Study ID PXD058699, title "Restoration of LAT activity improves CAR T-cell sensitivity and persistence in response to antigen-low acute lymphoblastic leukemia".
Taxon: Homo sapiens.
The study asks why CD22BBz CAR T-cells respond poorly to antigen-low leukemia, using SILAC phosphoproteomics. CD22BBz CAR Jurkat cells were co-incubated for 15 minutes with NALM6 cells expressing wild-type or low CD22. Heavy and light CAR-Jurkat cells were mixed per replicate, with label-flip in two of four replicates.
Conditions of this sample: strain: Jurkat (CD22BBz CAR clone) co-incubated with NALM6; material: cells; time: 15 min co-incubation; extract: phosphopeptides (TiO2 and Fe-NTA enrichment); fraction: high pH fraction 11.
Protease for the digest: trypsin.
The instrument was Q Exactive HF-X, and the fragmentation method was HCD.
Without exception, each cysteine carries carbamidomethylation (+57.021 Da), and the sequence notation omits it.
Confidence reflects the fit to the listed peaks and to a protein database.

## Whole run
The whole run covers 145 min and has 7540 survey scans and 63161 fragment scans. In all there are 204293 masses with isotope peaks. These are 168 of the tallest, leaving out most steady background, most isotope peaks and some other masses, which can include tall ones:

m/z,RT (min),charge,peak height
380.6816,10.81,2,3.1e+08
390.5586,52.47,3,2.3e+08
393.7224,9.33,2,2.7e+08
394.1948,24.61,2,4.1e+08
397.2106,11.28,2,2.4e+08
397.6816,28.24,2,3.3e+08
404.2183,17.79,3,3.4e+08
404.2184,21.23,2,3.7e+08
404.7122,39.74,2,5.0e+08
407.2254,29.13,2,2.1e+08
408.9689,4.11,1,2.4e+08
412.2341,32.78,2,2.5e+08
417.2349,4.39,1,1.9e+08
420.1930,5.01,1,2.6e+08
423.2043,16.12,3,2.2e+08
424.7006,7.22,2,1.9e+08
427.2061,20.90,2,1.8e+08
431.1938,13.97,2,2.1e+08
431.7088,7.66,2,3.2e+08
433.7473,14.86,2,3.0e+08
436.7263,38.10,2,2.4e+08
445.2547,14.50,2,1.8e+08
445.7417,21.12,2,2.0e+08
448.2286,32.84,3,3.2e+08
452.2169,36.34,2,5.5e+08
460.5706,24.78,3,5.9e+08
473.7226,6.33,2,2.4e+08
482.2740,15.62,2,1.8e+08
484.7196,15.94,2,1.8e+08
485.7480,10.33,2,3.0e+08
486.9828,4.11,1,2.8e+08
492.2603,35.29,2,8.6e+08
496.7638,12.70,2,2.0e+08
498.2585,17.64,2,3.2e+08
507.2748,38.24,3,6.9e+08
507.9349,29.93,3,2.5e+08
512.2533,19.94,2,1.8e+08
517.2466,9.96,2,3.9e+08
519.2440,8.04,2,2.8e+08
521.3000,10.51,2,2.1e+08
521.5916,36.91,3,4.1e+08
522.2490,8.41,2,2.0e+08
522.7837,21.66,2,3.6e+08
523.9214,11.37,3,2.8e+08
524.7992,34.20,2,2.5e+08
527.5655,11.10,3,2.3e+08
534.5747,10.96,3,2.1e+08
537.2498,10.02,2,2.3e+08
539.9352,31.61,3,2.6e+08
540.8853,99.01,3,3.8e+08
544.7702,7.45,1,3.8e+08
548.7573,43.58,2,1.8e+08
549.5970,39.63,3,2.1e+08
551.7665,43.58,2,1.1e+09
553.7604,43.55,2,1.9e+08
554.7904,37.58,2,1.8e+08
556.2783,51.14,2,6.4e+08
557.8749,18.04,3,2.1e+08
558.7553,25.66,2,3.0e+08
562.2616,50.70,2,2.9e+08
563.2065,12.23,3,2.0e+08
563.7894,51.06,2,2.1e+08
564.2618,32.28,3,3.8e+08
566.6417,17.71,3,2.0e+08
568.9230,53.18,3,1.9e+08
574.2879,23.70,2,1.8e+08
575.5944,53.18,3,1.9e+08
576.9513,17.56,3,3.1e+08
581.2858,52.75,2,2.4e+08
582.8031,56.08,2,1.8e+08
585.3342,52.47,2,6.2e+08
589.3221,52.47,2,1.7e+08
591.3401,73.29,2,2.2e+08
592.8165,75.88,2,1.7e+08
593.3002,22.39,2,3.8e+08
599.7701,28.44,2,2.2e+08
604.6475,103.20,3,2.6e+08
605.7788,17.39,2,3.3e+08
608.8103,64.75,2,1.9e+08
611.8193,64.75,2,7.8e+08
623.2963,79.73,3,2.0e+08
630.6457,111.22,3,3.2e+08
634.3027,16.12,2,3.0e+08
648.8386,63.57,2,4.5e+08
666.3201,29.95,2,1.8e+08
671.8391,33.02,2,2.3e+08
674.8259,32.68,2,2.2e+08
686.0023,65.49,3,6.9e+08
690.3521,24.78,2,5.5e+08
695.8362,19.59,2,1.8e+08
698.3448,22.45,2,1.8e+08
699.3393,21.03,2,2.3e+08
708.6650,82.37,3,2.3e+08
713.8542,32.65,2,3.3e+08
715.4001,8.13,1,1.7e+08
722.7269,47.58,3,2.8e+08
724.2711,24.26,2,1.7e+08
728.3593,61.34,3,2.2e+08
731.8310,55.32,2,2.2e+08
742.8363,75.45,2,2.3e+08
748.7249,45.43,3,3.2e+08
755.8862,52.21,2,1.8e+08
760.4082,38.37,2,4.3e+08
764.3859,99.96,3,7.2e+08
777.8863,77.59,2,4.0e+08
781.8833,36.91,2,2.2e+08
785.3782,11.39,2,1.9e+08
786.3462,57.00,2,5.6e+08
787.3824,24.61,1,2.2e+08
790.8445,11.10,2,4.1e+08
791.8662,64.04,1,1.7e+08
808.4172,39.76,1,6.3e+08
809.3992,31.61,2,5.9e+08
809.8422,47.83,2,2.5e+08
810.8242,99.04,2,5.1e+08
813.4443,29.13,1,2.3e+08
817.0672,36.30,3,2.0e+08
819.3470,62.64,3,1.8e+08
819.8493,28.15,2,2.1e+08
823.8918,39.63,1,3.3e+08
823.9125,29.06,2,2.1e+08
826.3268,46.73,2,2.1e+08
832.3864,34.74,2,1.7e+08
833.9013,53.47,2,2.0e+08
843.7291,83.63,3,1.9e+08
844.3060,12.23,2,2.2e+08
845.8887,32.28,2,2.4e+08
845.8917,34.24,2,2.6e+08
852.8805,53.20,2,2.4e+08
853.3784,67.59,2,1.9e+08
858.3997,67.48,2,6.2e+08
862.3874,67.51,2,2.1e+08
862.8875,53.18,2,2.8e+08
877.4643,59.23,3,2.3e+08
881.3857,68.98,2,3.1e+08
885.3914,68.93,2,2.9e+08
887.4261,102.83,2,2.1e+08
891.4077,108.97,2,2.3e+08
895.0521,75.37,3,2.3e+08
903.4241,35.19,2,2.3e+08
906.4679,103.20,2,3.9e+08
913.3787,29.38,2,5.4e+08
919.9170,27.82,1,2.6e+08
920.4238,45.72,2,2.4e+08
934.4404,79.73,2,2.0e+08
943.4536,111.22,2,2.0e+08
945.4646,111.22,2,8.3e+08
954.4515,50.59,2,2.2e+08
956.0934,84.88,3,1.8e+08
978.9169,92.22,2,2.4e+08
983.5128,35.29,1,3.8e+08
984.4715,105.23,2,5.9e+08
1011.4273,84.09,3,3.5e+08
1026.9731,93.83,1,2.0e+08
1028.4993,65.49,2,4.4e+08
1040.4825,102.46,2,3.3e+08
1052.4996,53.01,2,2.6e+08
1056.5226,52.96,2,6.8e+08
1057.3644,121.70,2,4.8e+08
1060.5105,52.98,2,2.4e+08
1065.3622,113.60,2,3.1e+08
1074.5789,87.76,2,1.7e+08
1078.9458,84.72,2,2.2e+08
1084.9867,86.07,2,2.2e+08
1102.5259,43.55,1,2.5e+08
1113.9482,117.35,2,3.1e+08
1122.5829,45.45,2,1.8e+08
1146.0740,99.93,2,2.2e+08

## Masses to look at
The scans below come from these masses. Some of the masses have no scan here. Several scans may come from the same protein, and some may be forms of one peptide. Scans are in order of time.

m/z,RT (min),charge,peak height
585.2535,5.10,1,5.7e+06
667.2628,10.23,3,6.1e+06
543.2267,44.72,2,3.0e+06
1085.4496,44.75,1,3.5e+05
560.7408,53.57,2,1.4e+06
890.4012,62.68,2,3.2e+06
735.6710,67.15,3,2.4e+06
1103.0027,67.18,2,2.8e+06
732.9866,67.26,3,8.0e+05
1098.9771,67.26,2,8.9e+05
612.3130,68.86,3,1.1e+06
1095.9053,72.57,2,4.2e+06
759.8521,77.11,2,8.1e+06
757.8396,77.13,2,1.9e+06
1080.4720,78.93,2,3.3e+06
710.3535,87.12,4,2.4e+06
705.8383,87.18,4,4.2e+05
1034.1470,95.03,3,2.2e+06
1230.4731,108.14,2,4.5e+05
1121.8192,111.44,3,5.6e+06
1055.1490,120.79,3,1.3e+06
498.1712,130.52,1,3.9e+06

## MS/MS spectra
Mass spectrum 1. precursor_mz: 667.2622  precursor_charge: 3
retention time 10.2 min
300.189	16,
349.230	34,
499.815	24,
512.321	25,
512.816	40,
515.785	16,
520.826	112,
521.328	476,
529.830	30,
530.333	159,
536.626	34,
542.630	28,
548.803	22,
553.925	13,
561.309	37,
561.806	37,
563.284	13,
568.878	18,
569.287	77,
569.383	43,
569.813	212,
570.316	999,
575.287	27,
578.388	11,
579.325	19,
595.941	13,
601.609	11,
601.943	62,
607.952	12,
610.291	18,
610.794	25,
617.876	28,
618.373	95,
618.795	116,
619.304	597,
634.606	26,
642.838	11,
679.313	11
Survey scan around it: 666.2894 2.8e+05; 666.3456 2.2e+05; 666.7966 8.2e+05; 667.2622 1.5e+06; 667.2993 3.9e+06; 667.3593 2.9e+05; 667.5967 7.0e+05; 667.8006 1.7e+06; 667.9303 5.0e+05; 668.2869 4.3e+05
Annotation: none
Best candidate: no confident match

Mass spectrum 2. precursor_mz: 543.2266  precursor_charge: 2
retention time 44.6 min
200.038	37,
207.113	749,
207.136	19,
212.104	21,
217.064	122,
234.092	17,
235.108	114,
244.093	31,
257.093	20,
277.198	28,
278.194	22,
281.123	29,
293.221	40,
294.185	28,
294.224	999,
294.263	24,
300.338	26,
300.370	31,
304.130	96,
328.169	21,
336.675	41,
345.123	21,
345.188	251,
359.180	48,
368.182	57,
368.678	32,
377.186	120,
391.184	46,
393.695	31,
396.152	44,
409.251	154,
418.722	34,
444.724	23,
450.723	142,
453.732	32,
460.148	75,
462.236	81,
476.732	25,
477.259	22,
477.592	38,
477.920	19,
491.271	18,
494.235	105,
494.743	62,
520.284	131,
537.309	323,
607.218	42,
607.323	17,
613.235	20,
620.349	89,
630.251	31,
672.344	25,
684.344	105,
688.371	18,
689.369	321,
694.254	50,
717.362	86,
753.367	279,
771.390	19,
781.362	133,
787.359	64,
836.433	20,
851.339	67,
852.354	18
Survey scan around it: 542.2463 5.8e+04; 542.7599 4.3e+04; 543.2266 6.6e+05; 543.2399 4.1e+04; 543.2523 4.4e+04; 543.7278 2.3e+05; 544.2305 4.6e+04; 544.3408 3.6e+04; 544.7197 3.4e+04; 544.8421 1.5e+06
Annotation: 294.224 = y2 +LR[Label:13C(6)] | 409.251 = y3 +D | 537.309 = y4 +Q | 684.344 = y5 +M[Oxidation] | 851.339 = y6 +S[Phospho] | 235.108 = b2 +SF | 277.198 = y2-NH3 | 520.284 = y4-NH3 | 620.349 = y5-CH4SO | 753.367 = y6-H3PO4 | 377.186 = y6-H3PO4(2+) | 450.723 = y7-H3PO4(2+) | 304.130 = b3-H3PO4 | 694.254 = b6-H3PO4 | 207.113 = a2 | 494.235 = precursor-H3PO4(2+) | 244.093 = internal QD
Best candidate: SFS[Phospho]M[Oxidation]QDLR[Label:13C(6)]
Match probability: 0.99
Protein: Receptor expression-enhancing protein 4 (REEP4, Q9H6H4)

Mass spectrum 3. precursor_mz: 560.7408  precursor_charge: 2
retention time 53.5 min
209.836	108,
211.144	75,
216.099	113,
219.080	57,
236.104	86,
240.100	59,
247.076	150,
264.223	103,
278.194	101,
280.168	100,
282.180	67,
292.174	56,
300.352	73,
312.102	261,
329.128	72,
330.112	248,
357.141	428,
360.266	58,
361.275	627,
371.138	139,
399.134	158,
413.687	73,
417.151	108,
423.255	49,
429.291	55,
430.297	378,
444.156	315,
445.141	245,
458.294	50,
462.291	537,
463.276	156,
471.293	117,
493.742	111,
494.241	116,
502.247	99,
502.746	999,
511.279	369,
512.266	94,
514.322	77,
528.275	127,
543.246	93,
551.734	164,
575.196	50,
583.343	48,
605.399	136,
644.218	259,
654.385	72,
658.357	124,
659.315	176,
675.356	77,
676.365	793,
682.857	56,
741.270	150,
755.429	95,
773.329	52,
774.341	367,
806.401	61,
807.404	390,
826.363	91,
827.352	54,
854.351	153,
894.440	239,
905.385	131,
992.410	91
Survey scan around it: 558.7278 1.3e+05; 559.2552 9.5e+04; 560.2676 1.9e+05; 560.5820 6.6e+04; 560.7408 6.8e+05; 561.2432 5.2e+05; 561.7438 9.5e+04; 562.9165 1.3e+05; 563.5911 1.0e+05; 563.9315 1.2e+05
Annotation: 264.223 = y2 +IK[Label:2H(4)] | 361.275 = y3 +P | 528.275 = y4 +S[Phospho] | 659.315 = y5 +M | 774.341 = y6 +D | 905.385 = y7 +M | 992.410 = y8 +S | 216.099 = b2 +QS | 430.297 = y4-H3PO4 | 676.365 = y6-H3PO4 | 807.404 = y7-H3PO4 | 894.440 = y8-H3PO4 | 329.128 = b3-H2O | 330.112 = b3-NH3 | 444.156 = b4-H2O | 445.141 = b4-NH3 | 575.196 = b5-H2O | 551.734 = precursor-H2O(2+) | 211.144 = internal PI | 219.080 = internal SM | 247.076 = internal MD
Best candidate: QSMDMS[Phospho]PIK[Label:2H(4)]
Match probability: 0.99
Protein: ATP-dependent RNA helicase DHX8 (DHX8, Q14562)

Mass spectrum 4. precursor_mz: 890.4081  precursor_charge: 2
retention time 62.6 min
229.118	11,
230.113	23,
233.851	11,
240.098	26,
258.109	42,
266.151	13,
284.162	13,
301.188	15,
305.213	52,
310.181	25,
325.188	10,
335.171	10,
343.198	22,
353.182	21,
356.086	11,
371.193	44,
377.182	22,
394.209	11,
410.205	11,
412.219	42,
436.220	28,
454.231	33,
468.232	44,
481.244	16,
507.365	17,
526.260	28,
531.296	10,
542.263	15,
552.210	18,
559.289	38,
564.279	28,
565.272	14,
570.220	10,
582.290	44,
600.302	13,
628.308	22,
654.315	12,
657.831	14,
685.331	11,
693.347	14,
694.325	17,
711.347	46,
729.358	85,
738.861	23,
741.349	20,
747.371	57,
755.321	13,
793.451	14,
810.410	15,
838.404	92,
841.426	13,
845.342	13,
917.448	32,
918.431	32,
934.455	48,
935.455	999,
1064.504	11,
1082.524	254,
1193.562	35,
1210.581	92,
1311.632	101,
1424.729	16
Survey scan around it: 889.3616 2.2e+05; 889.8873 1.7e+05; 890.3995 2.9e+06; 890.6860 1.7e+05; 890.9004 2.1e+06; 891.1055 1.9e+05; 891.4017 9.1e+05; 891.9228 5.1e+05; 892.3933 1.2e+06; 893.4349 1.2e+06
Annotation: 310.181 = y2 +ER[Label:13C(6)] | 526.260 = y4 +SE | 654.315 = y5 +Q | 741.349 = y6 +S | 838.404 = y7 +P | 935.455 = y8 +P | 468.232 = y8(2+) | 1082.524 = y9 +F | 1210.581 = y10 +Q | 1311.632 = y11 +T | 1424.729 = y12 +L | 356.086 = b3 +TSS[Phospho] | 570.220 = b5 +LT | 845.342 = b7 +QF | 917.448 = y8-H2O | 918.431 = y8-NH3 | 1064.504 = y9-H2O | 1193.562 = y10-NH3 | 258.109 = b3-H3PO4 | 371.193 = b4-H3PO4 | 552.210 = b5-H2O | 600.302 = b6-H3PO4 | 747.371 = b7-H3PO4 | 230.113 = internal TQ | 325.188 = internal LTQ-H2O | 343.198 = internal LTQ | 377.182 = internal TQF | 410.205 = internal PPSQ
Best candidate: TSS[Phospho]LTQFPPSQSEER[Label:13C(6)]
Match probability: 0.30
Could also be: TS[Phospho]SLTQFPPSQSEER[Label:13C(6)] (prob. 0.30); T[Phospho]SSLTQFPPSQSEER[Label:13C(6)] (prob. 0.25)
The doubt is over which residue is modified.
Protein: Ran-binding protein 3 (RANBP3, Q9H6Z4)

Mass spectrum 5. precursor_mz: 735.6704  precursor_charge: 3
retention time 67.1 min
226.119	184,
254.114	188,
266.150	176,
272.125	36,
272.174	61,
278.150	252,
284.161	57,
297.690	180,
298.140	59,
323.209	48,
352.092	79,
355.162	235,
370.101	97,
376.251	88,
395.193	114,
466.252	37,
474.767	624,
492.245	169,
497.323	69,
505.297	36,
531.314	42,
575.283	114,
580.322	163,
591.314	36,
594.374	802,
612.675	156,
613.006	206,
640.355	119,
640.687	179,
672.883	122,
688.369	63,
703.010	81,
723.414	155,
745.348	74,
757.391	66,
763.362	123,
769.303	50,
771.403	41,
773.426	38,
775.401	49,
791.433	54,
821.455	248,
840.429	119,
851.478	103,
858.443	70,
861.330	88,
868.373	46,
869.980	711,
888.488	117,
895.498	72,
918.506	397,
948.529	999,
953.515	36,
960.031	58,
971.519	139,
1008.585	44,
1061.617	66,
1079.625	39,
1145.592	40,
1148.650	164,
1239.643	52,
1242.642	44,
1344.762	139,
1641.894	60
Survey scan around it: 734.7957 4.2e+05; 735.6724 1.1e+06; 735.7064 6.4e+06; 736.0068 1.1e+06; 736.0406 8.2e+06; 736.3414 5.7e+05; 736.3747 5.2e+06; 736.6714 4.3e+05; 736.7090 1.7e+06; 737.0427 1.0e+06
Annotation: 376.251 = y3 +PQK[Label:2H(4)] | 505.297 = y4 +E | 895.498 = y7 +EEK[Label:2H(4)] | 1008.585 = y8 +L | 1079.625 = y9 +A | 1239.643 = y10 +C | 352.092 = b3 +S[Phospho]PS | 1061.617 = y9-H2O | 531.314 = y9-H2O(2+) | 254.114 = b3-H3PO4 | 769.303 = b8-H3PO4 | 868.373 = b9-H3PO4 | 703.010 = precursor-H3PO4(3+)
Best candidate: S[Phospho]PSEAADEVCALEEK[Label:2H(4)]EPQK[Label:2H(4)]
Match probability: 0.85
Could also be: other (prob. 0.15)
Protein: Ran-binding protein 3 (RANBP3, Q9H6Z4)

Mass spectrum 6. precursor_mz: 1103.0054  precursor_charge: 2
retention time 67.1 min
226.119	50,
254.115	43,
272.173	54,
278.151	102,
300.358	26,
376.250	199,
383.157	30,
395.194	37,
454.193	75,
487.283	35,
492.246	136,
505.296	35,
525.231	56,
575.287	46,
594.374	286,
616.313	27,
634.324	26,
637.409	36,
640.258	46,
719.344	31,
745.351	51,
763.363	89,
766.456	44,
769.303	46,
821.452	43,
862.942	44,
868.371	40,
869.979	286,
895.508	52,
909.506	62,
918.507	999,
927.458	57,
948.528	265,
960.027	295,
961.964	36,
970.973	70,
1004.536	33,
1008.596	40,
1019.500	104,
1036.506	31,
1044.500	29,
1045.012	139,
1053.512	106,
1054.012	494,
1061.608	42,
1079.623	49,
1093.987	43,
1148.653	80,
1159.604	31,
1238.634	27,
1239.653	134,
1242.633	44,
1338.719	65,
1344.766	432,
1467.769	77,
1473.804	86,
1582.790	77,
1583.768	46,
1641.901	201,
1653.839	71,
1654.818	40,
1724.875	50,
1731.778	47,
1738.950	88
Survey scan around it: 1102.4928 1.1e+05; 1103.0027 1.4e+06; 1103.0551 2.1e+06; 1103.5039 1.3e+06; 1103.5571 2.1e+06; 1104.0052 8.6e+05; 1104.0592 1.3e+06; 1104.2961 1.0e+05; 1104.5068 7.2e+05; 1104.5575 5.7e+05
The same neutral mass as scan 5, at another charge and at about the same time. The peaks in common include that scan's y3, y4, y7, y9 and y10.
Annotation: 376.250 = y3 +PQK[Label:2H(4)] | 505.296 = y4 +E | 637.409 = y5 +K[Label:2H(4)] | 766.456 = y6 +E | 895.508 = y7 +E | 1079.623 = y9 +AL | 1239.653 = y10 +C | 1338.719 = y11 +V | 1467.769 = y12 +E | 1582.790 = y13 +D | 1653.839 = y14 +A | 1724.875 = y15 +A | 862.942 = y15(2+) | 927.458 = y16(2+) +E | 970.973 = y17(2+) +S | 1019.500 = y18(2+) +P | 487.283 = y4-H2O | 1061.608 = y9-H2O | 961.964 = y17-H2O(2+) | 254.115 = b3-H3PO4 | 383.157 = b4-H3PO4 | 454.193 = b5-H3PO4 | 525.231 = b6-H3PO4 | 640.258 = b7-H3PO4 | 769.303 = b8-H3PO4 | 868.371 = b9-H3PO4 | 1731.778 = b16-H3PO4 | 1054.012 = precursor-H3PO4(2+) | 1093.987 = precursor-H2O(2+)
Best candidate: S[Phospho]PSEAADEVCALEEK[Label:2H(4)]EPQK[Label:2H(4)]
Match probability: 0.99
Protein: Ran-binding protein 3 (RANBP3, Q9H6Z4)

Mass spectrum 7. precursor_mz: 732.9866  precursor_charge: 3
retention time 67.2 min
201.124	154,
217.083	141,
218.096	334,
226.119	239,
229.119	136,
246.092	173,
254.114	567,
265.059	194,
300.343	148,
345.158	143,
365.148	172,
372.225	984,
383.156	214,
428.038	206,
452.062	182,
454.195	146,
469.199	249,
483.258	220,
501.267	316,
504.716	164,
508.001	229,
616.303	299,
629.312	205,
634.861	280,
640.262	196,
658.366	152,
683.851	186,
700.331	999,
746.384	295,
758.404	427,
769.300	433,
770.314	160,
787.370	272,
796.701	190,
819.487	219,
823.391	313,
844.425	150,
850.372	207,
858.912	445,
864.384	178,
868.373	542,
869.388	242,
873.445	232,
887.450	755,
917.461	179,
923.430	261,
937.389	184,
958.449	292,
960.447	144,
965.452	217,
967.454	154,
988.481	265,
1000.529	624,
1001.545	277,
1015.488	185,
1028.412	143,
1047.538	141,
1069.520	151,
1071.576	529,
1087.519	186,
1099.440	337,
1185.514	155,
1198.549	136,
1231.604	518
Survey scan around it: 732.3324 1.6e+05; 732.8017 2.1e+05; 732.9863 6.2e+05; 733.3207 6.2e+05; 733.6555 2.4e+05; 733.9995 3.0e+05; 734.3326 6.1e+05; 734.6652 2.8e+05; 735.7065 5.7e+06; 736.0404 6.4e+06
Compared with scan 5, the neutral mass is about 8.05 Da lighter. Shifted by that mass: that scan's y7 to 887.450, y8 to 1000.529, y9 to 1071.576, y10 to 1231.604.
Annotation: 372.225 = y3 +PQK | 501.267 = y4 +E | 758.404 = y6 +EK | 887.450 = y7 +E | 1000.529 = y8 +L | 1071.576 = y9 +A | 1231.604 = y10 +C | 616.303 = y10(2+) | 823.391 = y14(2+) | 858.912 = y15(2+) +A | 923.430 = y16(2+) +E | 1015.488 = y18(2+) +PS | 265.059 = b2 +S[Phospho]P | 483.258 = y4-H2O | 254.114 = b3-H3PO4 | 383.156 = b4-H3PO4 | 454.195 = b5-H3PO4 | 640.262 = b7-H3PO4 | 769.300 = b8-H3PO4 | 868.373 = b9-H3PO4 | 1028.412 = b10-H3PO4 | 1099.440 = b11-H3PO4 | 864.384 = b16-H3PO4(2+) | 700.331 = precursor-H3PO4(3+) | 201.124 = internal EV-CO | 217.083 = internal SE | 226.119 = internal PQ | 229.119 = internal EV | 345.158 = internal CAL
Best candidate: S[Phospho]PSEAADEVCALEEKEPQK
Match probability: 0.98
Protein: Ran-binding protein 3 (RANBP3, Q9H6Z4)

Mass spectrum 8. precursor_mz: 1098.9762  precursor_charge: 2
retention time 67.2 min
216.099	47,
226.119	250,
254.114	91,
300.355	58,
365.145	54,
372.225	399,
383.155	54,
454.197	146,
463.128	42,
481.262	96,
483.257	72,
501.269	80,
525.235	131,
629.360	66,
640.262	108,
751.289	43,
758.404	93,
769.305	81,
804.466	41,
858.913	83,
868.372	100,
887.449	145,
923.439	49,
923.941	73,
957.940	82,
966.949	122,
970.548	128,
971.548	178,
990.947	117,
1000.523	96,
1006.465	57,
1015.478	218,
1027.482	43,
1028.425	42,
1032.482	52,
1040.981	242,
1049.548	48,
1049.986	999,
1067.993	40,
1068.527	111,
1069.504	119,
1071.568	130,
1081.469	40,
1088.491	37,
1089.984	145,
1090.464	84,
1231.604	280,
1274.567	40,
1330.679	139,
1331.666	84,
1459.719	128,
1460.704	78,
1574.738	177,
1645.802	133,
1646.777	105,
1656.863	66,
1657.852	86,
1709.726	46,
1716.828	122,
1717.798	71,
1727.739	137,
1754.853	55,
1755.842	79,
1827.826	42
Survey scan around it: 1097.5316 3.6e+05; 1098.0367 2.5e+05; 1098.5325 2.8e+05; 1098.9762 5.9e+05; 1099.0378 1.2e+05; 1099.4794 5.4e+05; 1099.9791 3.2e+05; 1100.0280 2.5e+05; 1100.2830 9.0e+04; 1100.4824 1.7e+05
The same neutral mass as scan 7, in a different charge state and at about the same time. Shared peaks include that scan's y6, y7, y8, y9, y10, y15(2+), y16(2+) and y18(2+).
Annotation: 372.225 = y3 +PQK | 501.269 = y4 +E | 629.360 = y5 +K | 758.404 = y6 +E | 887.449 = y7 +E | 1000.523 = y8 +L | 1071.568 = y9 +A | 1231.604 = y10 +C | 1330.679 = y11 +V | 1459.719 = y12 +E | 1574.738 = y13 +D | 1645.802 = y14 +A | 1716.828 = y15 +A | 858.913 = y15(2+) | 923.439 = y16(2+) +E | 966.949 = y17(2+) +S | 1015.478 = y18(2+) +P | 483.257 = y4-H2O | 1827.826 = y16-H2O | 957.940 = y17-H2O(2+) | 1006.465 = y18-H2O(2+) | 254.114 = b3-H3PO4 | 383.155 = b4-H3PO4 | 463.128 = b4-H2O | 454.197 = b5-H3PO4 | 525.235 = b6-H3PO4 | 640.262 = b7-H3PO4 | 769.305 = b8-H3PO4 | 868.372 = b9-H3PO4 | 1727.739 = b16-H3PO4 | 1049.986 = precursor-H3PO4(2+) | 1089.984 = precursor-H2O(2+) | 1090.464 = precursor-NH3(2+) | 226.119 = internal PQ | 923.941 = y16(2+) M+1
Best candidate: S[Phospho]PSEAADEVCALEEKEPQK
Match probability: 0.95
Protein: Ran-binding protein 3 (RANBP3, Q9H6Z4)

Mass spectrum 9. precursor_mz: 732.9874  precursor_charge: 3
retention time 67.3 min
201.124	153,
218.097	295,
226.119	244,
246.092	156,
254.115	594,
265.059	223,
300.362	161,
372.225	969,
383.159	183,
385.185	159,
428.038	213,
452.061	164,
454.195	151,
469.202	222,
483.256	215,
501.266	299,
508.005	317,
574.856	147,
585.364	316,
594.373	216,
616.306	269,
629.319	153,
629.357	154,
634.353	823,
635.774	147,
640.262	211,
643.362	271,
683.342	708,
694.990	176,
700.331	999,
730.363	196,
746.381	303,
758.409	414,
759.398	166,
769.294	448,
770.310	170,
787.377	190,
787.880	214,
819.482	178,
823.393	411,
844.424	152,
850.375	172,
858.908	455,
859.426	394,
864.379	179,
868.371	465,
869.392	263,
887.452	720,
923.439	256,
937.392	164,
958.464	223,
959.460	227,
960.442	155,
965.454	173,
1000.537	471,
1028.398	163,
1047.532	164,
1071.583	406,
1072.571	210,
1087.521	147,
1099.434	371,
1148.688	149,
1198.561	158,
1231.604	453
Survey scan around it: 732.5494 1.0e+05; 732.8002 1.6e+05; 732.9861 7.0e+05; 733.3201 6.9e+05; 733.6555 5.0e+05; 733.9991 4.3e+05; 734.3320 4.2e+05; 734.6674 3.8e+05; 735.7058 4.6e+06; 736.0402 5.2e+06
Same precursor as scan 7 and at about the same time. Recurring here: scan 7's y7, y8, y9, y10, y10(2+), y14(2+), y15(2+) and y16(2+).
Annotation: 372.225 = y3 +PQK | 501.266 = y4 +E | 629.357 = y5 +K | 758.409 = y6 +E | 887.452 = y7 +E | 1000.537 = y8 +L | 1071.583 = y9 +A | 1231.604 = y10 +C | 616.306 = y10(2+) | 730.363 = y12(2+) +EV | 787.880 = y13(2+) +D | 823.393 = y14(2+) +A | 858.908 = y15(2+) +A | 923.439 = y16(2+) +E | 265.059 = b2 +S[Phospho]P | 483.256 = y4-H2O | 254.115 = b3-H3PO4 | 383.159 = b4-H3PO4 | 454.195 = b5-H3PO4 | 640.262 = b7-H3PO4 | 769.294 = b8-H3PO4 | 868.371 = b9-H3PO4 | 1028.398 = b10-H3PO4 | 1099.434 = b11-H3PO4 | 864.379 = b16-H3PO4(2+) | 700.331 = precursor-H3PO4(3+) | 226.119 = internal PQ
Best candidate: S[Phospho]PSEAADEVCALEEKEPQK
Match probability: 0.95
Protein: Ran-binding protein 3 (RANBP3, Q9H6Z4)

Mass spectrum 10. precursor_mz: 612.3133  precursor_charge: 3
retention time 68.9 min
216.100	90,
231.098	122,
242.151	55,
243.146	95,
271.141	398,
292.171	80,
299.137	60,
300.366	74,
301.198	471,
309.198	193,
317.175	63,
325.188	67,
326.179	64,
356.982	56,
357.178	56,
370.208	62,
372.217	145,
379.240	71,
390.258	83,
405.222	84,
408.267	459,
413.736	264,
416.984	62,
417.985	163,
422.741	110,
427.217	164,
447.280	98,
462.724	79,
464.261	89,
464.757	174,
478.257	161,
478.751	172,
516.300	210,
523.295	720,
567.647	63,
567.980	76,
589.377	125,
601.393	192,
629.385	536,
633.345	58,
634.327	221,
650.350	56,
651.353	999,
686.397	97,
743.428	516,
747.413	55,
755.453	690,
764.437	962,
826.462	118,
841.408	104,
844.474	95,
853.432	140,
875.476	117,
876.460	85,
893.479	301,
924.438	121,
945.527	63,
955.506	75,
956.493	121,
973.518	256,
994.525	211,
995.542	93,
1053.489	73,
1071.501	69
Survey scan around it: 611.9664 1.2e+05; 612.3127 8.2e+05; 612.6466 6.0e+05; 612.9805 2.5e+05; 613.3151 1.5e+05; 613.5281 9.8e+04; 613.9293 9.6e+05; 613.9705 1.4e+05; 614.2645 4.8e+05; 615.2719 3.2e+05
Annotation: 309.198 = y2 +QR[Label:13C(6)] | 408.267 = y3 +V | 523.295 = y4 +D | 651.353 = y5 +Q | 326.179 = y5(2+) | 764.437 = y6 +L | 893.479 = y7 +E | 994.525 = y8 +T | 390.258 = b3 +R[Label:13C(6)]NL | 447.280 = b4 +G | 841.408 = b7 +S[Phospho]IN | 1071.501 = b9 +TE | 292.171 = y2-NH3 | 633.345 = y5-H2O | 634.327 = y5-NH3 | 317.175 = y5-H2O(2+) | 747.413 = y6-NH3 | 875.476 = y7-H2O | 876.460 = y7-NH3 | 516.300 = b5-H3PO4 | 629.385 = b6-H3PO4 | 743.428 = b7-H3PO4 | 372.217 = b7-H3PO4(2+) | 844.474 = b8-H3PO4 | 924.438 = b8-H2O | 422.741 = b8-H3PO4(2+) | 462.724 = b8-H2O(2+) | 973.518 = b9-H3PO4 | 1053.489 = b9-H2O | 216.100 = internal NT | 231.098 = internal TE | 242.151 = internal LQ | 357.178 = internal LQD
Best candidate: R[Label:13C(6)]NLGS[Phospho]INTELQDVQR[Label:13C(6)]
Match probability: 0.99
Protein: Vesicle-trafficking protein SEC22b (SEC22B, O75396)

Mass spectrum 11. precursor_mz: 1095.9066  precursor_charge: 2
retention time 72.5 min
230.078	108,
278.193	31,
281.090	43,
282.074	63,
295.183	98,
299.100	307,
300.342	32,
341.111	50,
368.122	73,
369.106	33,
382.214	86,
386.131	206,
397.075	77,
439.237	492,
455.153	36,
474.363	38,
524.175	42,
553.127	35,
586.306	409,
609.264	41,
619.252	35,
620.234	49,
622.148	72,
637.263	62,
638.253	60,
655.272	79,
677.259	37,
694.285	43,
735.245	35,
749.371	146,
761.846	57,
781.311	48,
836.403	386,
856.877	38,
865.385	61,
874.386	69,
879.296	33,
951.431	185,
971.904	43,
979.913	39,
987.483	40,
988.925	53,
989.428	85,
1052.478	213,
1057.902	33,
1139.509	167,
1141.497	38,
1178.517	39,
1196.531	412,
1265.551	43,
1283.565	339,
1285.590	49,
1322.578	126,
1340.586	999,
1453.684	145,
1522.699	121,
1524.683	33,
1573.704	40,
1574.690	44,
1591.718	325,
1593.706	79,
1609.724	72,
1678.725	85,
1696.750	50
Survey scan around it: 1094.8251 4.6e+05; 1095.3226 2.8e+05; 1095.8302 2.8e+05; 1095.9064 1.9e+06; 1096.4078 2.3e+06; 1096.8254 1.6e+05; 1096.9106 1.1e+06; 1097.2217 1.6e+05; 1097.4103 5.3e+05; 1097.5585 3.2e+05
Annotation: 295.183 = y2 +NR[Label:13C(6)] | 382.214 = y3 +S | 439.237 = y4 +G | 586.306 = y5 +F | 749.371 = y6 +Y | 836.403 = y7 +S | 951.431 = y8 +D | 1052.478 = y9 +T | 1139.509 = y10 +S | 1196.531 = y11 +G | 1283.565 = y12 +S | 1340.586 = y13 +G | 230.078 = b2 +ND | 397.075 = b3 +S[Phospho] | 1178.517 = y11-H2O | 1265.551 = y12-H2O | 1322.578 = y13-H2O | 1522.699 = y15-H3PO4 | 761.846 = y15-H3PO4(2+) | 1609.724 = y16-H3PO4 | 1696.750 = y17-H3PO4 | 299.100 = b3-H3PO4 | 386.131 = b4-H3PO4 | 553.127 = b5-H2O | 281.090 = internal S[Phospho]L | 368.122 = internal SS[Phospho]L | 455.153 = internal SSS[Phospho]L
Best candidate: NDS[Phospho]SSS[Phospho]LGSGSTDSYFGSNR[Label:13C(6)]
Match probability: 0.95
Protein: RNA-binding E3 ubiquitin-protein ligase MEX3C (MEX3C, Q5U5Q3)

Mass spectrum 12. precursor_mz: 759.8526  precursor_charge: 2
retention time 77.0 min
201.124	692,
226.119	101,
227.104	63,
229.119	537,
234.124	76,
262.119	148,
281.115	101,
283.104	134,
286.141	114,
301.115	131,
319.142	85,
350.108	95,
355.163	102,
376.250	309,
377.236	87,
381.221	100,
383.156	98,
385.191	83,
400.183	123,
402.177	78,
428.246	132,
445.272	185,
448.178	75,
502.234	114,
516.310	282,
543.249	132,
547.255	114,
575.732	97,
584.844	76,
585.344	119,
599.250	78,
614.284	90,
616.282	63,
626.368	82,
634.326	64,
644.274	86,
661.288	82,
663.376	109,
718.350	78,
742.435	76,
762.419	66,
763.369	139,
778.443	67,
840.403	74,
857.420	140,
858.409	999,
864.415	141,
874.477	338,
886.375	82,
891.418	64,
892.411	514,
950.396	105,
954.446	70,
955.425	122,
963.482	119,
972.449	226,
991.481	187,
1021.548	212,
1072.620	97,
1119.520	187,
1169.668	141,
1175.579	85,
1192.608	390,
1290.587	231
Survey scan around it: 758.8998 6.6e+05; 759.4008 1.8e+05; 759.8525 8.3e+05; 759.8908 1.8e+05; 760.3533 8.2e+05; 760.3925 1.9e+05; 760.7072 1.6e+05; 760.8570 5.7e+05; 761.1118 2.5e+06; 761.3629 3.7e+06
Annotation: 376.250 = y3 +PQK[Label:2H(4)] | 543.249 = y4 +S[Phospho] | 614.284 = y5 +A | 858.409 = y7 +PF | 972.449 = y8 +N | 1119.520 = y9 +F | 1290.587 = y11 +GN | 229.119 = b2 +VE | 286.141 = b3 +G | 400.183 = b4 +N | 547.255 = b5 +F | 445.272 = y4-H3PO4 | 516.310 = y5-H3PO4 | 663.376 = y6-H3PO4 | 840.403 = y7-H2O | 874.477 = y8-H3PO4 | 954.446 = y8-H2O | 955.425 = y8-NH3 | 1021.548 = y9-H3PO4 | 1192.608 = y11-H3PO4 | 383.156 = b4-NH3 | 644.274 = b6-NH3 | 201.124 = a2 | 226.119 = internal PQ | 234.124 = internal NF-CO | 262.119 = internal NF | 283.104 = internal EGN-H2O | 301.115 = internal EGN | 319.142 = internal GNF
Best candidate: VEGNFNPFAS[Phospho]PQK[Label:2H(4)]
Match probability: 0.99
Protein: Protein ILRUN (ILRUN, Q9H6K1)

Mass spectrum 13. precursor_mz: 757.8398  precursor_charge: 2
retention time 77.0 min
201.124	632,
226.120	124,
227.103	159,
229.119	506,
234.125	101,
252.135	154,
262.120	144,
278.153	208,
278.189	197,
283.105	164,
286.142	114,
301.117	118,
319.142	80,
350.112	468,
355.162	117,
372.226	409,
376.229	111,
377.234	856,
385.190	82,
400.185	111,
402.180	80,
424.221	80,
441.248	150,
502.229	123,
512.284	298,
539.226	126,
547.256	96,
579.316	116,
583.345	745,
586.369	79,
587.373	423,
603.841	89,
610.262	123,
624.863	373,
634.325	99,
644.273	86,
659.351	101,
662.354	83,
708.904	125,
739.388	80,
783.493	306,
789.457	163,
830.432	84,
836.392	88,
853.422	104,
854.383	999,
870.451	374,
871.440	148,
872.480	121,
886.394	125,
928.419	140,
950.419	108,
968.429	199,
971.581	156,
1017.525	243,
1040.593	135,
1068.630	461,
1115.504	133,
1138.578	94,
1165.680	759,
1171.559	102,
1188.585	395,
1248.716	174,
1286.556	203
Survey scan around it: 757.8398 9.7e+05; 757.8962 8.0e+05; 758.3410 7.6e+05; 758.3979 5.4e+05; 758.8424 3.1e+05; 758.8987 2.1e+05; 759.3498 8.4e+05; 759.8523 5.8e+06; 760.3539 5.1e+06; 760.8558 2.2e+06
Against scan 12, the neutral mass is about 4.03 Da lighter. Recurring here: that scan's b2, b3, b4 and b5. Moved by the same mass: scan 12's y3 to 372.226, y4 to 539.226, y5 to 610.262, y7 to 854.383, y8 to 968.429.
Annotation: 372.226 = y3 +PQK | 539.226 = y4 +S[Phospho] | 610.262 = y5 +A | 854.383 = y7 +PF | 968.429 = y8 +N | 1115.504 = y9 +F | 1286.556 = y11 +GN | 229.119 = b2 +VE | 286.142 = b3 +G | 400.185 = b4 +N | 547.256 = b5 +F | 441.248 = y4-H3PO4 | 512.284 = y5-H3PO4 | 659.351 = y6-H3PO4 | 870.451 = y8-H3PO4 | 950.419 = y8-H2O | 1017.525 = y9-H3PO4 | 1188.585 = y11-H3PO4 | 644.273 = b6-NH3 | 201.124 = a2 | 283.105 = internal EGN-H2O | 301.117 = internal EGN | 319.142 = internal GNF
Best candidate: VEGNFNPFAS[Phospho]PQK
Match probability: 0.99
Protein: Protein ILRUN (ILRUN, Q9H6K1)

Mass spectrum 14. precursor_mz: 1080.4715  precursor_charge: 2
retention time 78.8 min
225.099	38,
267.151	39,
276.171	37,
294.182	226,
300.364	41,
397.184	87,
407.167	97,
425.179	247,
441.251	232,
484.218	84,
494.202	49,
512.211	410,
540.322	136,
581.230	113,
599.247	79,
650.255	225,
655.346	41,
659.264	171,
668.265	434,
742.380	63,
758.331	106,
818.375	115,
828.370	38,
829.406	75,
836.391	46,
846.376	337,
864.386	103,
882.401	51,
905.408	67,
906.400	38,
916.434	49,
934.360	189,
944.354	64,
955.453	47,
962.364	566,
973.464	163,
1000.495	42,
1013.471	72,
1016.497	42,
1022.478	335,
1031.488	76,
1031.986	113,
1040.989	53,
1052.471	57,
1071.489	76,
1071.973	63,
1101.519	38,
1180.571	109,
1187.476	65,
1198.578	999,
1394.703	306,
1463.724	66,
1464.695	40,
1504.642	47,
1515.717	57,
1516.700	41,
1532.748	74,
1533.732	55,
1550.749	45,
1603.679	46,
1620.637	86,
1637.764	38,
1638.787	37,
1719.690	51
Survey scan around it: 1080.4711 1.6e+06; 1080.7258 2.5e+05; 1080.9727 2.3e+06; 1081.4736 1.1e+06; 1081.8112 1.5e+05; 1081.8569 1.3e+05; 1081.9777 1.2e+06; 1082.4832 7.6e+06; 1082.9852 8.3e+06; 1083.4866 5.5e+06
Annotation: 294.182 = y2 +FK | 441.251 = y3 +F | 540.322 = y4 +V | 655.346 = y5 +D | 742.380 = y6 +S | 829.406 = y7 +S | 973.464 = y9 +GS | 1101.519 = y10 +Q | 1198.578 = y11 +P | 1394.703 = y13 +PV | 425.179 = b4 | 512.211 = b5 +S | 599.247 = b6 +S | 962.364 = b9 +S[Phospho]PV | 1187.476 = b11 +PQ | 1719.690 = b17 | 276.171 = y2-H2O | 955.453 = y9-H2O | 1180.571 = y11-H2O | 1463.724 = y14-H3PO4 | 1550.749 = y15-H3PO4 | 407.167 = b4-H2O | 494.202 = b5-H2O | 581.230 = b6-H2O | 668.265 = b7-H3PO4 | 864.386 = b9-H3PO4 | 944.354 = b9-H2O | 397.184 = a4 | 484.218 = a5 | 1031.488 = precursor-H3PO4(2+) | 225.099 = internal SH | 1031.986 = precursor-H3PO4(2+) M+1
Best candidate: [Acetyl]-ASSHSSS[Phospho]PVPQGSSSDVFFK
Match probability: 0.98
Protein: Vacuolar protein sorting-associated protein 54 (VPS54, Q9P1Q0)

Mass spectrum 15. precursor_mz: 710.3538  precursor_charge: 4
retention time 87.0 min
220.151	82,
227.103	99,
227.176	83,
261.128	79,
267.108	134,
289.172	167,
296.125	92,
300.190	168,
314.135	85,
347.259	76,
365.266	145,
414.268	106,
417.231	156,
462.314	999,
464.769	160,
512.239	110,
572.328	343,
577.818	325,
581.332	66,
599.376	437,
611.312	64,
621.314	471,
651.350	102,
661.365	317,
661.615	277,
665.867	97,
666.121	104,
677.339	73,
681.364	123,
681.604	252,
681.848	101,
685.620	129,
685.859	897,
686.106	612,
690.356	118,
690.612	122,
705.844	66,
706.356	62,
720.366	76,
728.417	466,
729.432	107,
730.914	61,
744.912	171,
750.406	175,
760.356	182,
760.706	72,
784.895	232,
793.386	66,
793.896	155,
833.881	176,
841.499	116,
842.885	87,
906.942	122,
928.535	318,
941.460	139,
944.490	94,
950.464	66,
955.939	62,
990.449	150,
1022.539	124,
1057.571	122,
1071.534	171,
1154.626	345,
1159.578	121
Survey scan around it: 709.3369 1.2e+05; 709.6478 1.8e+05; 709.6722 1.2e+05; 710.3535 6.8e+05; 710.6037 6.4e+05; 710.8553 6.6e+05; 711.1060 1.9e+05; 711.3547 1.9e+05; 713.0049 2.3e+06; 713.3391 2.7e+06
Annotation: 365.266 = y3 +LAR[Label:13C(6)] | 462.314 = y4 +P | 599.376 = y5 +H | 300.190 = y5(2+) | 728.417 = y6 +E | 841.499 = y7 +I | 928.535 = y8 +S | 464.769 = y8(2+) | 1057.571 = y9 +E | 1154.626 = y10 +P | 577.818 = y10(2+) | 651.350 = y11(2+) +F | 750.406 = y13(2+) +PT | 220.151 = b2 +R[Label:13C(6)]G | 842.885 = b14(2+) | 955.939 = b16(2+) +PE | 289.172 = b3-H3PO4 | 417.231 = b4-H3PO4 | 621.314 = b11-H3PO4(2+) | 720.366 = b13-H3PO4(2+) | 760.356 = b13-H2O(2+) | 793.896 = b14-H3PO4(2+) | 833.881 = b14-H2O(2+) | 906.942 = b16-H3PO4(2+) | 950.464 = b17-H3PO4(2+) | 990.449 = b17-H2O(2+) | 1071.534 = b19-H3PO4(2+) | 685.859 = precursor-H3PO4(4+) | 705.844 = precursor-H2O(4+) | 227.103 = internal PE | 267.108 = internal EH | 296.125 = internal PES-H2O | 314.135 = internal PES | 686.106 = precursor-H3PO4(4+) M+1
Best candidate: R[Label:13C(6)]GS[Phospho]QPSTPR[Label:13C(6)]LS[Phospho]PTFPESIEHPLAR[Label:13C(6)]
Match probability: 0.55
Could also be: R[Label:13C(6)]GS[Phospho]QPST[Phospho]PR[Label:13C(6)]LSPTFPESIEHPLAR[Label:13C(6)] (prob. 0.20); R[Label:13C(6)]GS[Phospho]QPS[Phospho]TPR[Label:13C(6)]LSPTFPESIEHPLAR[Label:13C(6)] (prob. 0.15)
The doubt is over which residue is modified.
Protein: RNA-binding E3 ubiquitin-protein ligase MEX3C (MEX3C, Q5U5Q3)

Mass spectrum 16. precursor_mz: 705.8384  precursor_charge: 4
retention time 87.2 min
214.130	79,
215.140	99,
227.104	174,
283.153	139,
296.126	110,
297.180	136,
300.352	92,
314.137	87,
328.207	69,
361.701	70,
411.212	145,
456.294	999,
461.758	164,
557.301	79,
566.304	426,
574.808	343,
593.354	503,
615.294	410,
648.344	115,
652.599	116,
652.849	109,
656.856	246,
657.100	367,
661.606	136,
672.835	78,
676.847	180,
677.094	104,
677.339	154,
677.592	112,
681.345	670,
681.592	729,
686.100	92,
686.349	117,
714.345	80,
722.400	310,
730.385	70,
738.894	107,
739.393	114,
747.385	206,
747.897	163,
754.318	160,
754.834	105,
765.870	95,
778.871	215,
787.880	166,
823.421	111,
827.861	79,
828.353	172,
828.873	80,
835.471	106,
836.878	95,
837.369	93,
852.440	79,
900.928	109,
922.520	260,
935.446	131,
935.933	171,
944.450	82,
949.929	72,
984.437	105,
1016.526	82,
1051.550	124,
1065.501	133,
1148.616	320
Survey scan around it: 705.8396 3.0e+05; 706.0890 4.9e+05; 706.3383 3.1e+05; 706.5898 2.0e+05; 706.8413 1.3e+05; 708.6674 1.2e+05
Annotation: 456.294 = y4 | 593.354 = y5 +H | 297.180 = y5(2+) | 722.400 = y6 +E | 361.701 = y6(2+) | 835.471 = y7 +I | 922.520 = y8 +S | 461.758 = y8(2+) | 1051.550 = y9 +E | 1148.616 = y10 +P | 574.808 = y10(2+) | 648.344 = y11(2+) +F | 747.385 = y13(2+) +PT | 214.130 = b2 +RG | 836.878 = b14(2+) | 949.929 = b16(2+) +PE | 566.304 = y10-NH3(2+) | 283.153 = b3-H3PO4 | 411.212 = b4-H3PO4 | 615.294 = b11-H3PO4(2+) | 714.345 = b13-H3PO4(2+) | 754.318 = b13-H2O(2+) | 787.880 = b14-H3PO4(2+) | 827.861 = b14-H2O(2+) | 828.353 = b14-NH3(2+) | 900.928 = b16-H3PO4(2+) | 944.450 = b17-H3PO4(2+) | 984.437 = b17-H2O(2+) | 1065.501 = b19-H3PO4(2+) | 681.345 = precursor-H3PO4(4+) | 227.104 = internal PE | 296.126 = internal PES-H2O | 314.137 = internal PES | 681.592 = precursor-H3PO4(4+) M+1
Best candidate: RGS[Phospho]QPSTPRLS[Phospho]PTFPESIEHPLAR
Match probability: 0.55
Could also be: RGS[Phospho]QPST[Phospho]PRLSPTFPESIEHPLAR (prob. 0.20); RGS[Phospho]QPS[Phospho]TPRLSPTFPESIEHPLAR (prob. 0.15)
The doubt is over which residue is modified.
Protein: RNA-binding E3 ubiquitin-protein ligase MEX3C (MEX3C, Q5U5Q3)

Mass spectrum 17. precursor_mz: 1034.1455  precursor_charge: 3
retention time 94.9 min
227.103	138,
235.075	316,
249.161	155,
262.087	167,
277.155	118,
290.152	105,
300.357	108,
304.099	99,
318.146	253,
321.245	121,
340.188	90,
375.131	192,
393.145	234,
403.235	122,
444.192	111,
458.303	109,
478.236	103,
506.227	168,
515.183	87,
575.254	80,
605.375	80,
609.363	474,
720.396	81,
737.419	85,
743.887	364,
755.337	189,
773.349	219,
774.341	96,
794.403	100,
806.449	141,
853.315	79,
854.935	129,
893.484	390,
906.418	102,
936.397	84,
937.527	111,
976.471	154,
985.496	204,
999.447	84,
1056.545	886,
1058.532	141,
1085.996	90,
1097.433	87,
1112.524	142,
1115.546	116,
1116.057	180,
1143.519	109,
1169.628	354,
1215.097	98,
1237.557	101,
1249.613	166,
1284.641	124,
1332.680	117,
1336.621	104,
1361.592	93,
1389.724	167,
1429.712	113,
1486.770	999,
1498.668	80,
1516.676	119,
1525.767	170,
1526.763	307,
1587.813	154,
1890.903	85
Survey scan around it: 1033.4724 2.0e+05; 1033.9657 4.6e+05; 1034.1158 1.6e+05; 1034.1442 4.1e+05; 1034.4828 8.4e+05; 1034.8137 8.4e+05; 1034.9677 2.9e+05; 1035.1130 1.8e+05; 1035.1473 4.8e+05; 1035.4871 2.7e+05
Annotation: 321.245 = y3 +AVK[Label:2H(4)] | 458.303 = y4 +H | 605.375 = y5 +F | 806.449 = y7 +SN | 893.484 = y8 +S | 1056.545 = y9 +Y | 1169.628 = y10 +I | 1332.680 = y11 +Y | 1389.724 = y12 +G | 1486.770 = y13 +P | 743.887 = y13(2+) | 1587.813 = y14 +T | 794.403 = y14(2+) | 1890.903 = y17 +SSE | 1115.546 = y20(2+) +PEI | 235.075 = b2 +M[Oxidation]S | 393.145 = b4 +SA | 506.227 = b5 +I | 1097.433 = b10 | 304.099 = b3-H2O | 375.131 = b4-H2O | 575.254 = b6-H3PO4 | 773.349 = b8-H3PO4 | 853.315 = b8-H2O | 999.447 = b10-H3PO4 | 1112.524 = b11-H3PO4 | 1516.676 = b15-H3PO4 | 478.236 = a5 | 227.103 = internal PE | 249.161 = internal YI-CO | 277.155 = internal YI | 318.146 = internal PGY | 340.188 = internal PEI | 1116.057 = y20(2+) M+1
Best candidate: M[Oxidation]SSAIS[Phospho]PTPEISSETPGYIYSSNFHAVK[Label:2H(4)]
Match probability: 0.75
Could also be: M[Oxidation]SSAISPT[Phospho]PEISSETPGYIYSSNFHAVK[Label:2H(4)] (prob. 0.20)
The doubt is over which residue is modified.
Protein: a variant or close relative of Sorbin and SH3 domain-containing protein 1 (SORBS1, Q9BX66)

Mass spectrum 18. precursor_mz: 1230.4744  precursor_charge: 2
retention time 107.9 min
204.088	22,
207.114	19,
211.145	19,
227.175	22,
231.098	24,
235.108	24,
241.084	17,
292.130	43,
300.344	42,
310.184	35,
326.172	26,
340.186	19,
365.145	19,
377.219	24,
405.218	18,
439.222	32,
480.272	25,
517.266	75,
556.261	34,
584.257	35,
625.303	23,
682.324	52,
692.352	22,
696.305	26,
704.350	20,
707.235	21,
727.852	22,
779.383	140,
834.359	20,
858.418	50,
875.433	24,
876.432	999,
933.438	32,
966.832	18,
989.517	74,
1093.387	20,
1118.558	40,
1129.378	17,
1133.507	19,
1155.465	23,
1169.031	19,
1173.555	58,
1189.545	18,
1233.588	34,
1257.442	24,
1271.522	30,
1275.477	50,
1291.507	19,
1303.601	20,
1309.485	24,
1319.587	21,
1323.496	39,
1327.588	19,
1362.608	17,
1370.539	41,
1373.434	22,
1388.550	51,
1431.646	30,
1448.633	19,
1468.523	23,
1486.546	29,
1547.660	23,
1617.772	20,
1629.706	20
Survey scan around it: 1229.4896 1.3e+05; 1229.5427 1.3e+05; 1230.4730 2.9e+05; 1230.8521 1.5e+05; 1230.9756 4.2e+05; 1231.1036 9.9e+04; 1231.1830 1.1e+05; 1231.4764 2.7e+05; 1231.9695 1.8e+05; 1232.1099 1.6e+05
Annotation: 310.184 = y2 +ER[Label:13C(6)] | 439.222 = y3 +E | 625.303 = y4 +W | 682.324 = y5 +G | 779.383 = y6 +P | 876.432 = y7 +P | 989.517 = y8 +L | 1118.558 = y9 +E | 1233.588 = y10 +D | 1362.608 = y11 +E | 235.108 = b2 +YA | 292.130 = b3 +G | 405.218 = b4 +L | 858.418 = y7-H2O | 1431.646 = y12-H3PO4 | 1129.378 = b10-H3PO4 | 1373.434 = b12-H3PO4 | 1486.546 = b13-H3PO4 | 207.114 = a2 | 377.219 = a4 | 211.145 = internal LP | 340.186 = internal ELP | 696.305 = internal PPGWEE
Best candidate: YAGLDDT[Phospho]DS[Phospho]EDELPPGWEER[Label:13C(6)]
Match probability: 0.99
Protein: WW domain-containing oxidoreductase (WWOX, Q9NZC7)

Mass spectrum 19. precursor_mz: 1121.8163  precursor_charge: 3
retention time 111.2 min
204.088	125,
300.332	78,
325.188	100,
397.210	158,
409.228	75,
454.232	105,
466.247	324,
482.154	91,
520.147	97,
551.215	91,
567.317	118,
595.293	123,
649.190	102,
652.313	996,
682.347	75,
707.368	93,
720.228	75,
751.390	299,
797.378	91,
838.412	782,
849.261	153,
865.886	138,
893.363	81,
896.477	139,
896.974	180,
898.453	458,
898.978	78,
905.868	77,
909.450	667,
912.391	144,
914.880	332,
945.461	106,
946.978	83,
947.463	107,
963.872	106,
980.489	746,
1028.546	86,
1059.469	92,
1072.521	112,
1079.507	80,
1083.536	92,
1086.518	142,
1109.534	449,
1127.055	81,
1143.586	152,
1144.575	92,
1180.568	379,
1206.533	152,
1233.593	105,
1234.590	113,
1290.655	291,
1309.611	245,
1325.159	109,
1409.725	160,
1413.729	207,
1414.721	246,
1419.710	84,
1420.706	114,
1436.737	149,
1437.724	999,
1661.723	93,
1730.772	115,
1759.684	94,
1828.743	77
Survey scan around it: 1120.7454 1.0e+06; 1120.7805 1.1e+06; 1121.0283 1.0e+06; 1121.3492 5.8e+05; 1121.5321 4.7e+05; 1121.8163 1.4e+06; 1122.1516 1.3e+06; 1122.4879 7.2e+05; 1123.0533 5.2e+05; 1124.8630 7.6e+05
Annotation: 409.228 = y5 | 466.247 = y6 +G | 595.293 = y7 +E | 652.313 = y8 +G | 838.412 = y10 +SV | 909.450 = y11 +A | 980.489 = y12 +A | 1109.534 = y13 +E | 1180.568 = y14 +A | 1309.611 = y15 +E | 963.872 = y20(2+) | 1143.586 = b10 | 1290.655 = b11 +F | 1437.724 = b12 +F | 1828.743 = y20-H3PO4 | 914.880 = y20-H3PO4(2+) | 1419.710 = b12-H2O | 1420.706 = b12-NH3 | 1409.725 = a12 | 325.188 = internal PVQ | 454.232 = internal PVQE | 567.317 = internal PVQEI | 682.347 = internal PVQEID
Best candidate: K[Label:2H(4)]VPVQEIDDDFFPS[Phospho]S[Phospho]GEEAEAASVGEGGGGGR[Label:13C(6)]
Match probability: 0.90
Protein: DNA excision repair protein ERCC-6 (ERCC6, Q03468)

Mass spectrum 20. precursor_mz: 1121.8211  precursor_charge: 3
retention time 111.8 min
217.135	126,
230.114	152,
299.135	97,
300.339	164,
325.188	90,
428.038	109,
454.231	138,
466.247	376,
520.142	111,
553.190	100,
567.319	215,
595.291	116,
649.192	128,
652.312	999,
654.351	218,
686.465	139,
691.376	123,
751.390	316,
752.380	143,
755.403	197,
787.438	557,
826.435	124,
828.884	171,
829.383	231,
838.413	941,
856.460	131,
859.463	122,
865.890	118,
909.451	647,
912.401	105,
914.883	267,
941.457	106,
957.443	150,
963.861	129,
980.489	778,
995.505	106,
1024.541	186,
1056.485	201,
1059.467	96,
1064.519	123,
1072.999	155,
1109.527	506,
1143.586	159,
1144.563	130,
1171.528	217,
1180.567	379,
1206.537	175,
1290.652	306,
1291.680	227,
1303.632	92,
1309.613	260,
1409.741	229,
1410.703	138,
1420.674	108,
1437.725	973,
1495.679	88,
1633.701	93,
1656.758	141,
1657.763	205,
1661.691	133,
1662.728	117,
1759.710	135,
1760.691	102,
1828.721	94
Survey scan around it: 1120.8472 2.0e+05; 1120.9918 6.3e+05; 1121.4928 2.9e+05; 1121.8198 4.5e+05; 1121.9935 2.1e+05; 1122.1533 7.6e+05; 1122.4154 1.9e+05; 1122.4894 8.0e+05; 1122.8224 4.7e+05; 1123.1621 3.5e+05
The same precursor as scan 19. Shared peaks include that scan's y8, y10, y11, y12, y13, y14, y15 and y20(2+).
Annotation: 466.247 = y6 | 595.291 = y7 +E | 652.312 = y8 +G | 838.413 = y10 +SV | 909.451 = y11 +A | 980.489 = y12 +A | 1109.527 = y13 +E | 1180.567 = y14 +A | 1309.613 = y15 +E | 1495.679 = y17 +GE | 963.861 = y20(2+) +PS[Phospho]S[Phospho] | 1143.586 = b10 | 1290.652 = b11 +F | 1437.725 = b12 +F | 914.883 = y20-H3PO4(2+) | 230.114 = internal AAS | 325.188 = internal PVQ | 454.231 = internal PVQE | 567.319 = internal PVQEI
Best candidate: K[Label:2H(4)]VPVQEIDDDFFPS[Phospho]S[Phospho]GEEAEAASVGEGGGGGR[Label:13C(6)]
Match probability: 0.90
Protein: DNA excision repair protein ERCC-6 (ERCC6, Q03468)

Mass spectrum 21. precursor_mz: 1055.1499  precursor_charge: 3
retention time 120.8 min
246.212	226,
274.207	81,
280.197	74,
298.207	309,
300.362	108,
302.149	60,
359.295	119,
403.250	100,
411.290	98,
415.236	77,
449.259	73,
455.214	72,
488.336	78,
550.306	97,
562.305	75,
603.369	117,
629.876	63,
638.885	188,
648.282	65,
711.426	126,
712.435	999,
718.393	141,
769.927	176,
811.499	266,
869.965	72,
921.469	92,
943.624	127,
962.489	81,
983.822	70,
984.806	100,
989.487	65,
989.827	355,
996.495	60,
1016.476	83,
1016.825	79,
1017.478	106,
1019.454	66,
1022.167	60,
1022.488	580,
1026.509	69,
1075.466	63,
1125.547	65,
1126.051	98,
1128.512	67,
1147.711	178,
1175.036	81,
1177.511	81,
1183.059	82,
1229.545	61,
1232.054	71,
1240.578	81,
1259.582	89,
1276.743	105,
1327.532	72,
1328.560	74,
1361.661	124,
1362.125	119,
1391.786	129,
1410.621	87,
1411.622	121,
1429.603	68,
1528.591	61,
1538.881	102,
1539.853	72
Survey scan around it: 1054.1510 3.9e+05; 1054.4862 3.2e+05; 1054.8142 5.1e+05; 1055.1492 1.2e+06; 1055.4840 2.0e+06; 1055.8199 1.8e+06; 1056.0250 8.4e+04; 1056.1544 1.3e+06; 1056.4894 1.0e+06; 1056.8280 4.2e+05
Annotation: 298.207 = y2 +FK[Label:2H(4)] | 411.290 = y3 +L | 712.435 = y6 +PGF | 811.499 = y7 +V | 943.624 = y8 +K[Label:2H(4)] | 1147.711 = y10 +GF | 1276.743 = y11 +E | 638.885 = y11(2+) | 1391.786 = y12 +D | 769.927 = y13(2+) +F | 869.965 = y15(2+) +AE | 246.212 = b2 +LK[Label:2H(4)] | 359.295 = b3 +L | 488.336 = b4 +E | 603.369 = b5 +D | 718.393 = b6 +D | 280.197 = y2-H2O | 629.876 = y11-H2O(2+) | 1026.509 = y18-H3PO4(2+) | 1232.054 = y21-H3PO4(2+) | 1410.621 = y24-H3PO4(2+) | 1327.532 = b11-H3PO4 | 1177.511 = b20-H3PO4(2+) | 1022.488 = precursor-H3PO4(3+) | 302.149 = internal PGF | 415.236 = internal PGFL | 562.305 = internal PGFLF
Best candidate: LK[Label:2H(4)]LEDDS[Phospho]EES[Phospho]DAEFDEGFK[Label:2H(4)]VPGFLFK[Label:2H(4)]
Match probability: 0.99
Protein: DNA excision repair protein ERCC-6 (ERCC6, Q03468)

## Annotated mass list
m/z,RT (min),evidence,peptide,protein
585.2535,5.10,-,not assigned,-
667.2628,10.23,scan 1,not assigned,-
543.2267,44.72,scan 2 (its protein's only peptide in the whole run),SFS[Phospho]M[Oxidation]QDLR[Label:13C(6)],REEP4 (rests on one peptide)
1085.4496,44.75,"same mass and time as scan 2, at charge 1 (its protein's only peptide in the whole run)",SFS[Phospho]M[Oxidation]QDLR[Label:13C(6)],REEP4 (rests on one peptide)
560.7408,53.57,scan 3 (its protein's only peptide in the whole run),QSMDMS[Phospho]PIK[Label:2H(4)],DHX8 (rests on one peptide)
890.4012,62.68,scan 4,TSS[Phospho]LTQFPPSQSEER[Label:13C(6)] (site uncertain),RANBP3
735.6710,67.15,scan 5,S[Phospho]PSEAADEVCALEEK[Label:2H(4)]EPQK[Label:2H(4)],RANBP3
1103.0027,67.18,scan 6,S[Phospho]PSEAADEVCALEEK[Label:2H(4)]EPQK[Label:2H(4)],RANBP3
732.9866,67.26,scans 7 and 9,S[Phospho]PSEAADEVCALEEKEPQK,RANBP3
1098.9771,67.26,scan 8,S[Phospho]PSEAADEVCALEEKEPQK,RANBP3
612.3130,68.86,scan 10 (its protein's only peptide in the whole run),R[Label:13C(6)]NLGS[Phospho]INTELQDVQR[Label:13C(6)],SEC22B (rests on one peptide)
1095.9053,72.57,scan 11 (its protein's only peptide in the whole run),NDS[Phospho]SSS[Phospho]LGSGSTDSYFGSNR[Label:13C(6)],MEX3C (rests on one peptide)
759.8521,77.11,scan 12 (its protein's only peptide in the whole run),VEGNFNPFAS[Phospho]PQK[Label:2H(4)],ILRUN (rests on one peptide)
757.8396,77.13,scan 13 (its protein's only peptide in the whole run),VEGNFNPFAS[Phospho]PQK,ILRUN (rests on one peptide)
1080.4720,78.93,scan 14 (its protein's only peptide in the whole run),[Acetyl]-ASSHSSS[Phospho]PVPQGSSSDVFFK,VPS54 (rests on one peptide)
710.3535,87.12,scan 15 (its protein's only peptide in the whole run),R[Label:13C(6)]GS[Phospho]QPSTPR[Label:13C(6)]LS[Phospho]PTFPESIEHPLAR[Label:13C(6)] (site uncertain),MEX3C (rests on one peptide)
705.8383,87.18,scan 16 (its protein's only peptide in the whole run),RGS[Phospho]QPSTPRLS[Phospho]PTFPESIEHPLAR (site uncertain),MEX3C (rests on one peptide)
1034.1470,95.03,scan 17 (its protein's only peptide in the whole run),M[Oxidation]SSAIS[Phospho]PTPEISSETPGYIYSSNFHAVK[Label:2H(4)] (site uncertain),a variant or close relative of SORBS1 (rests on one peptide)
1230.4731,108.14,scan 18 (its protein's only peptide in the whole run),YAGLDDT[Phospho]DS[Phospho]EDELPPGWEER[Label:13C(6)],WWOX (rests on one peptide)
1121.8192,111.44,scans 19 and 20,K[Label:2H(4)]VPVQEIDDDFFPS[Phospho]S[Phospho]GEEAEAASVGEGGGGGR[Label:13C(6)],ERCC6
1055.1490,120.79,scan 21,LK[Label:2H(4)]LEDDS[Phospho]EES[Phospho]DAEFDEGFK[Label:2H(4)]VPGFLFK[Label:2H(4)],ERCC6
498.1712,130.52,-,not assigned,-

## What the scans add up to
- Scans 4, 5, 6, 7, 8 and 9: 2 peptides of Ran-binding protein 3 (RANBP3, Q9H6Z4). These scans cover residues 124-138 and 219-237 of its 567 residues.
- Scans 11, 15 and 16: 2 peptides of RNA-binding E3 ubiquitin-protein ligase MEX3C (MEX3C, Q5U5Q3). These scans cover residues 444-463 and 535-558 of its 659 residues.
- Scans 19, 20 and 21: 2 peptides of DNA excision repair protein ERCC-6 (ERCC6, Q03468). These scans cover residues 416-447 and 480-505 of its 1493 residues.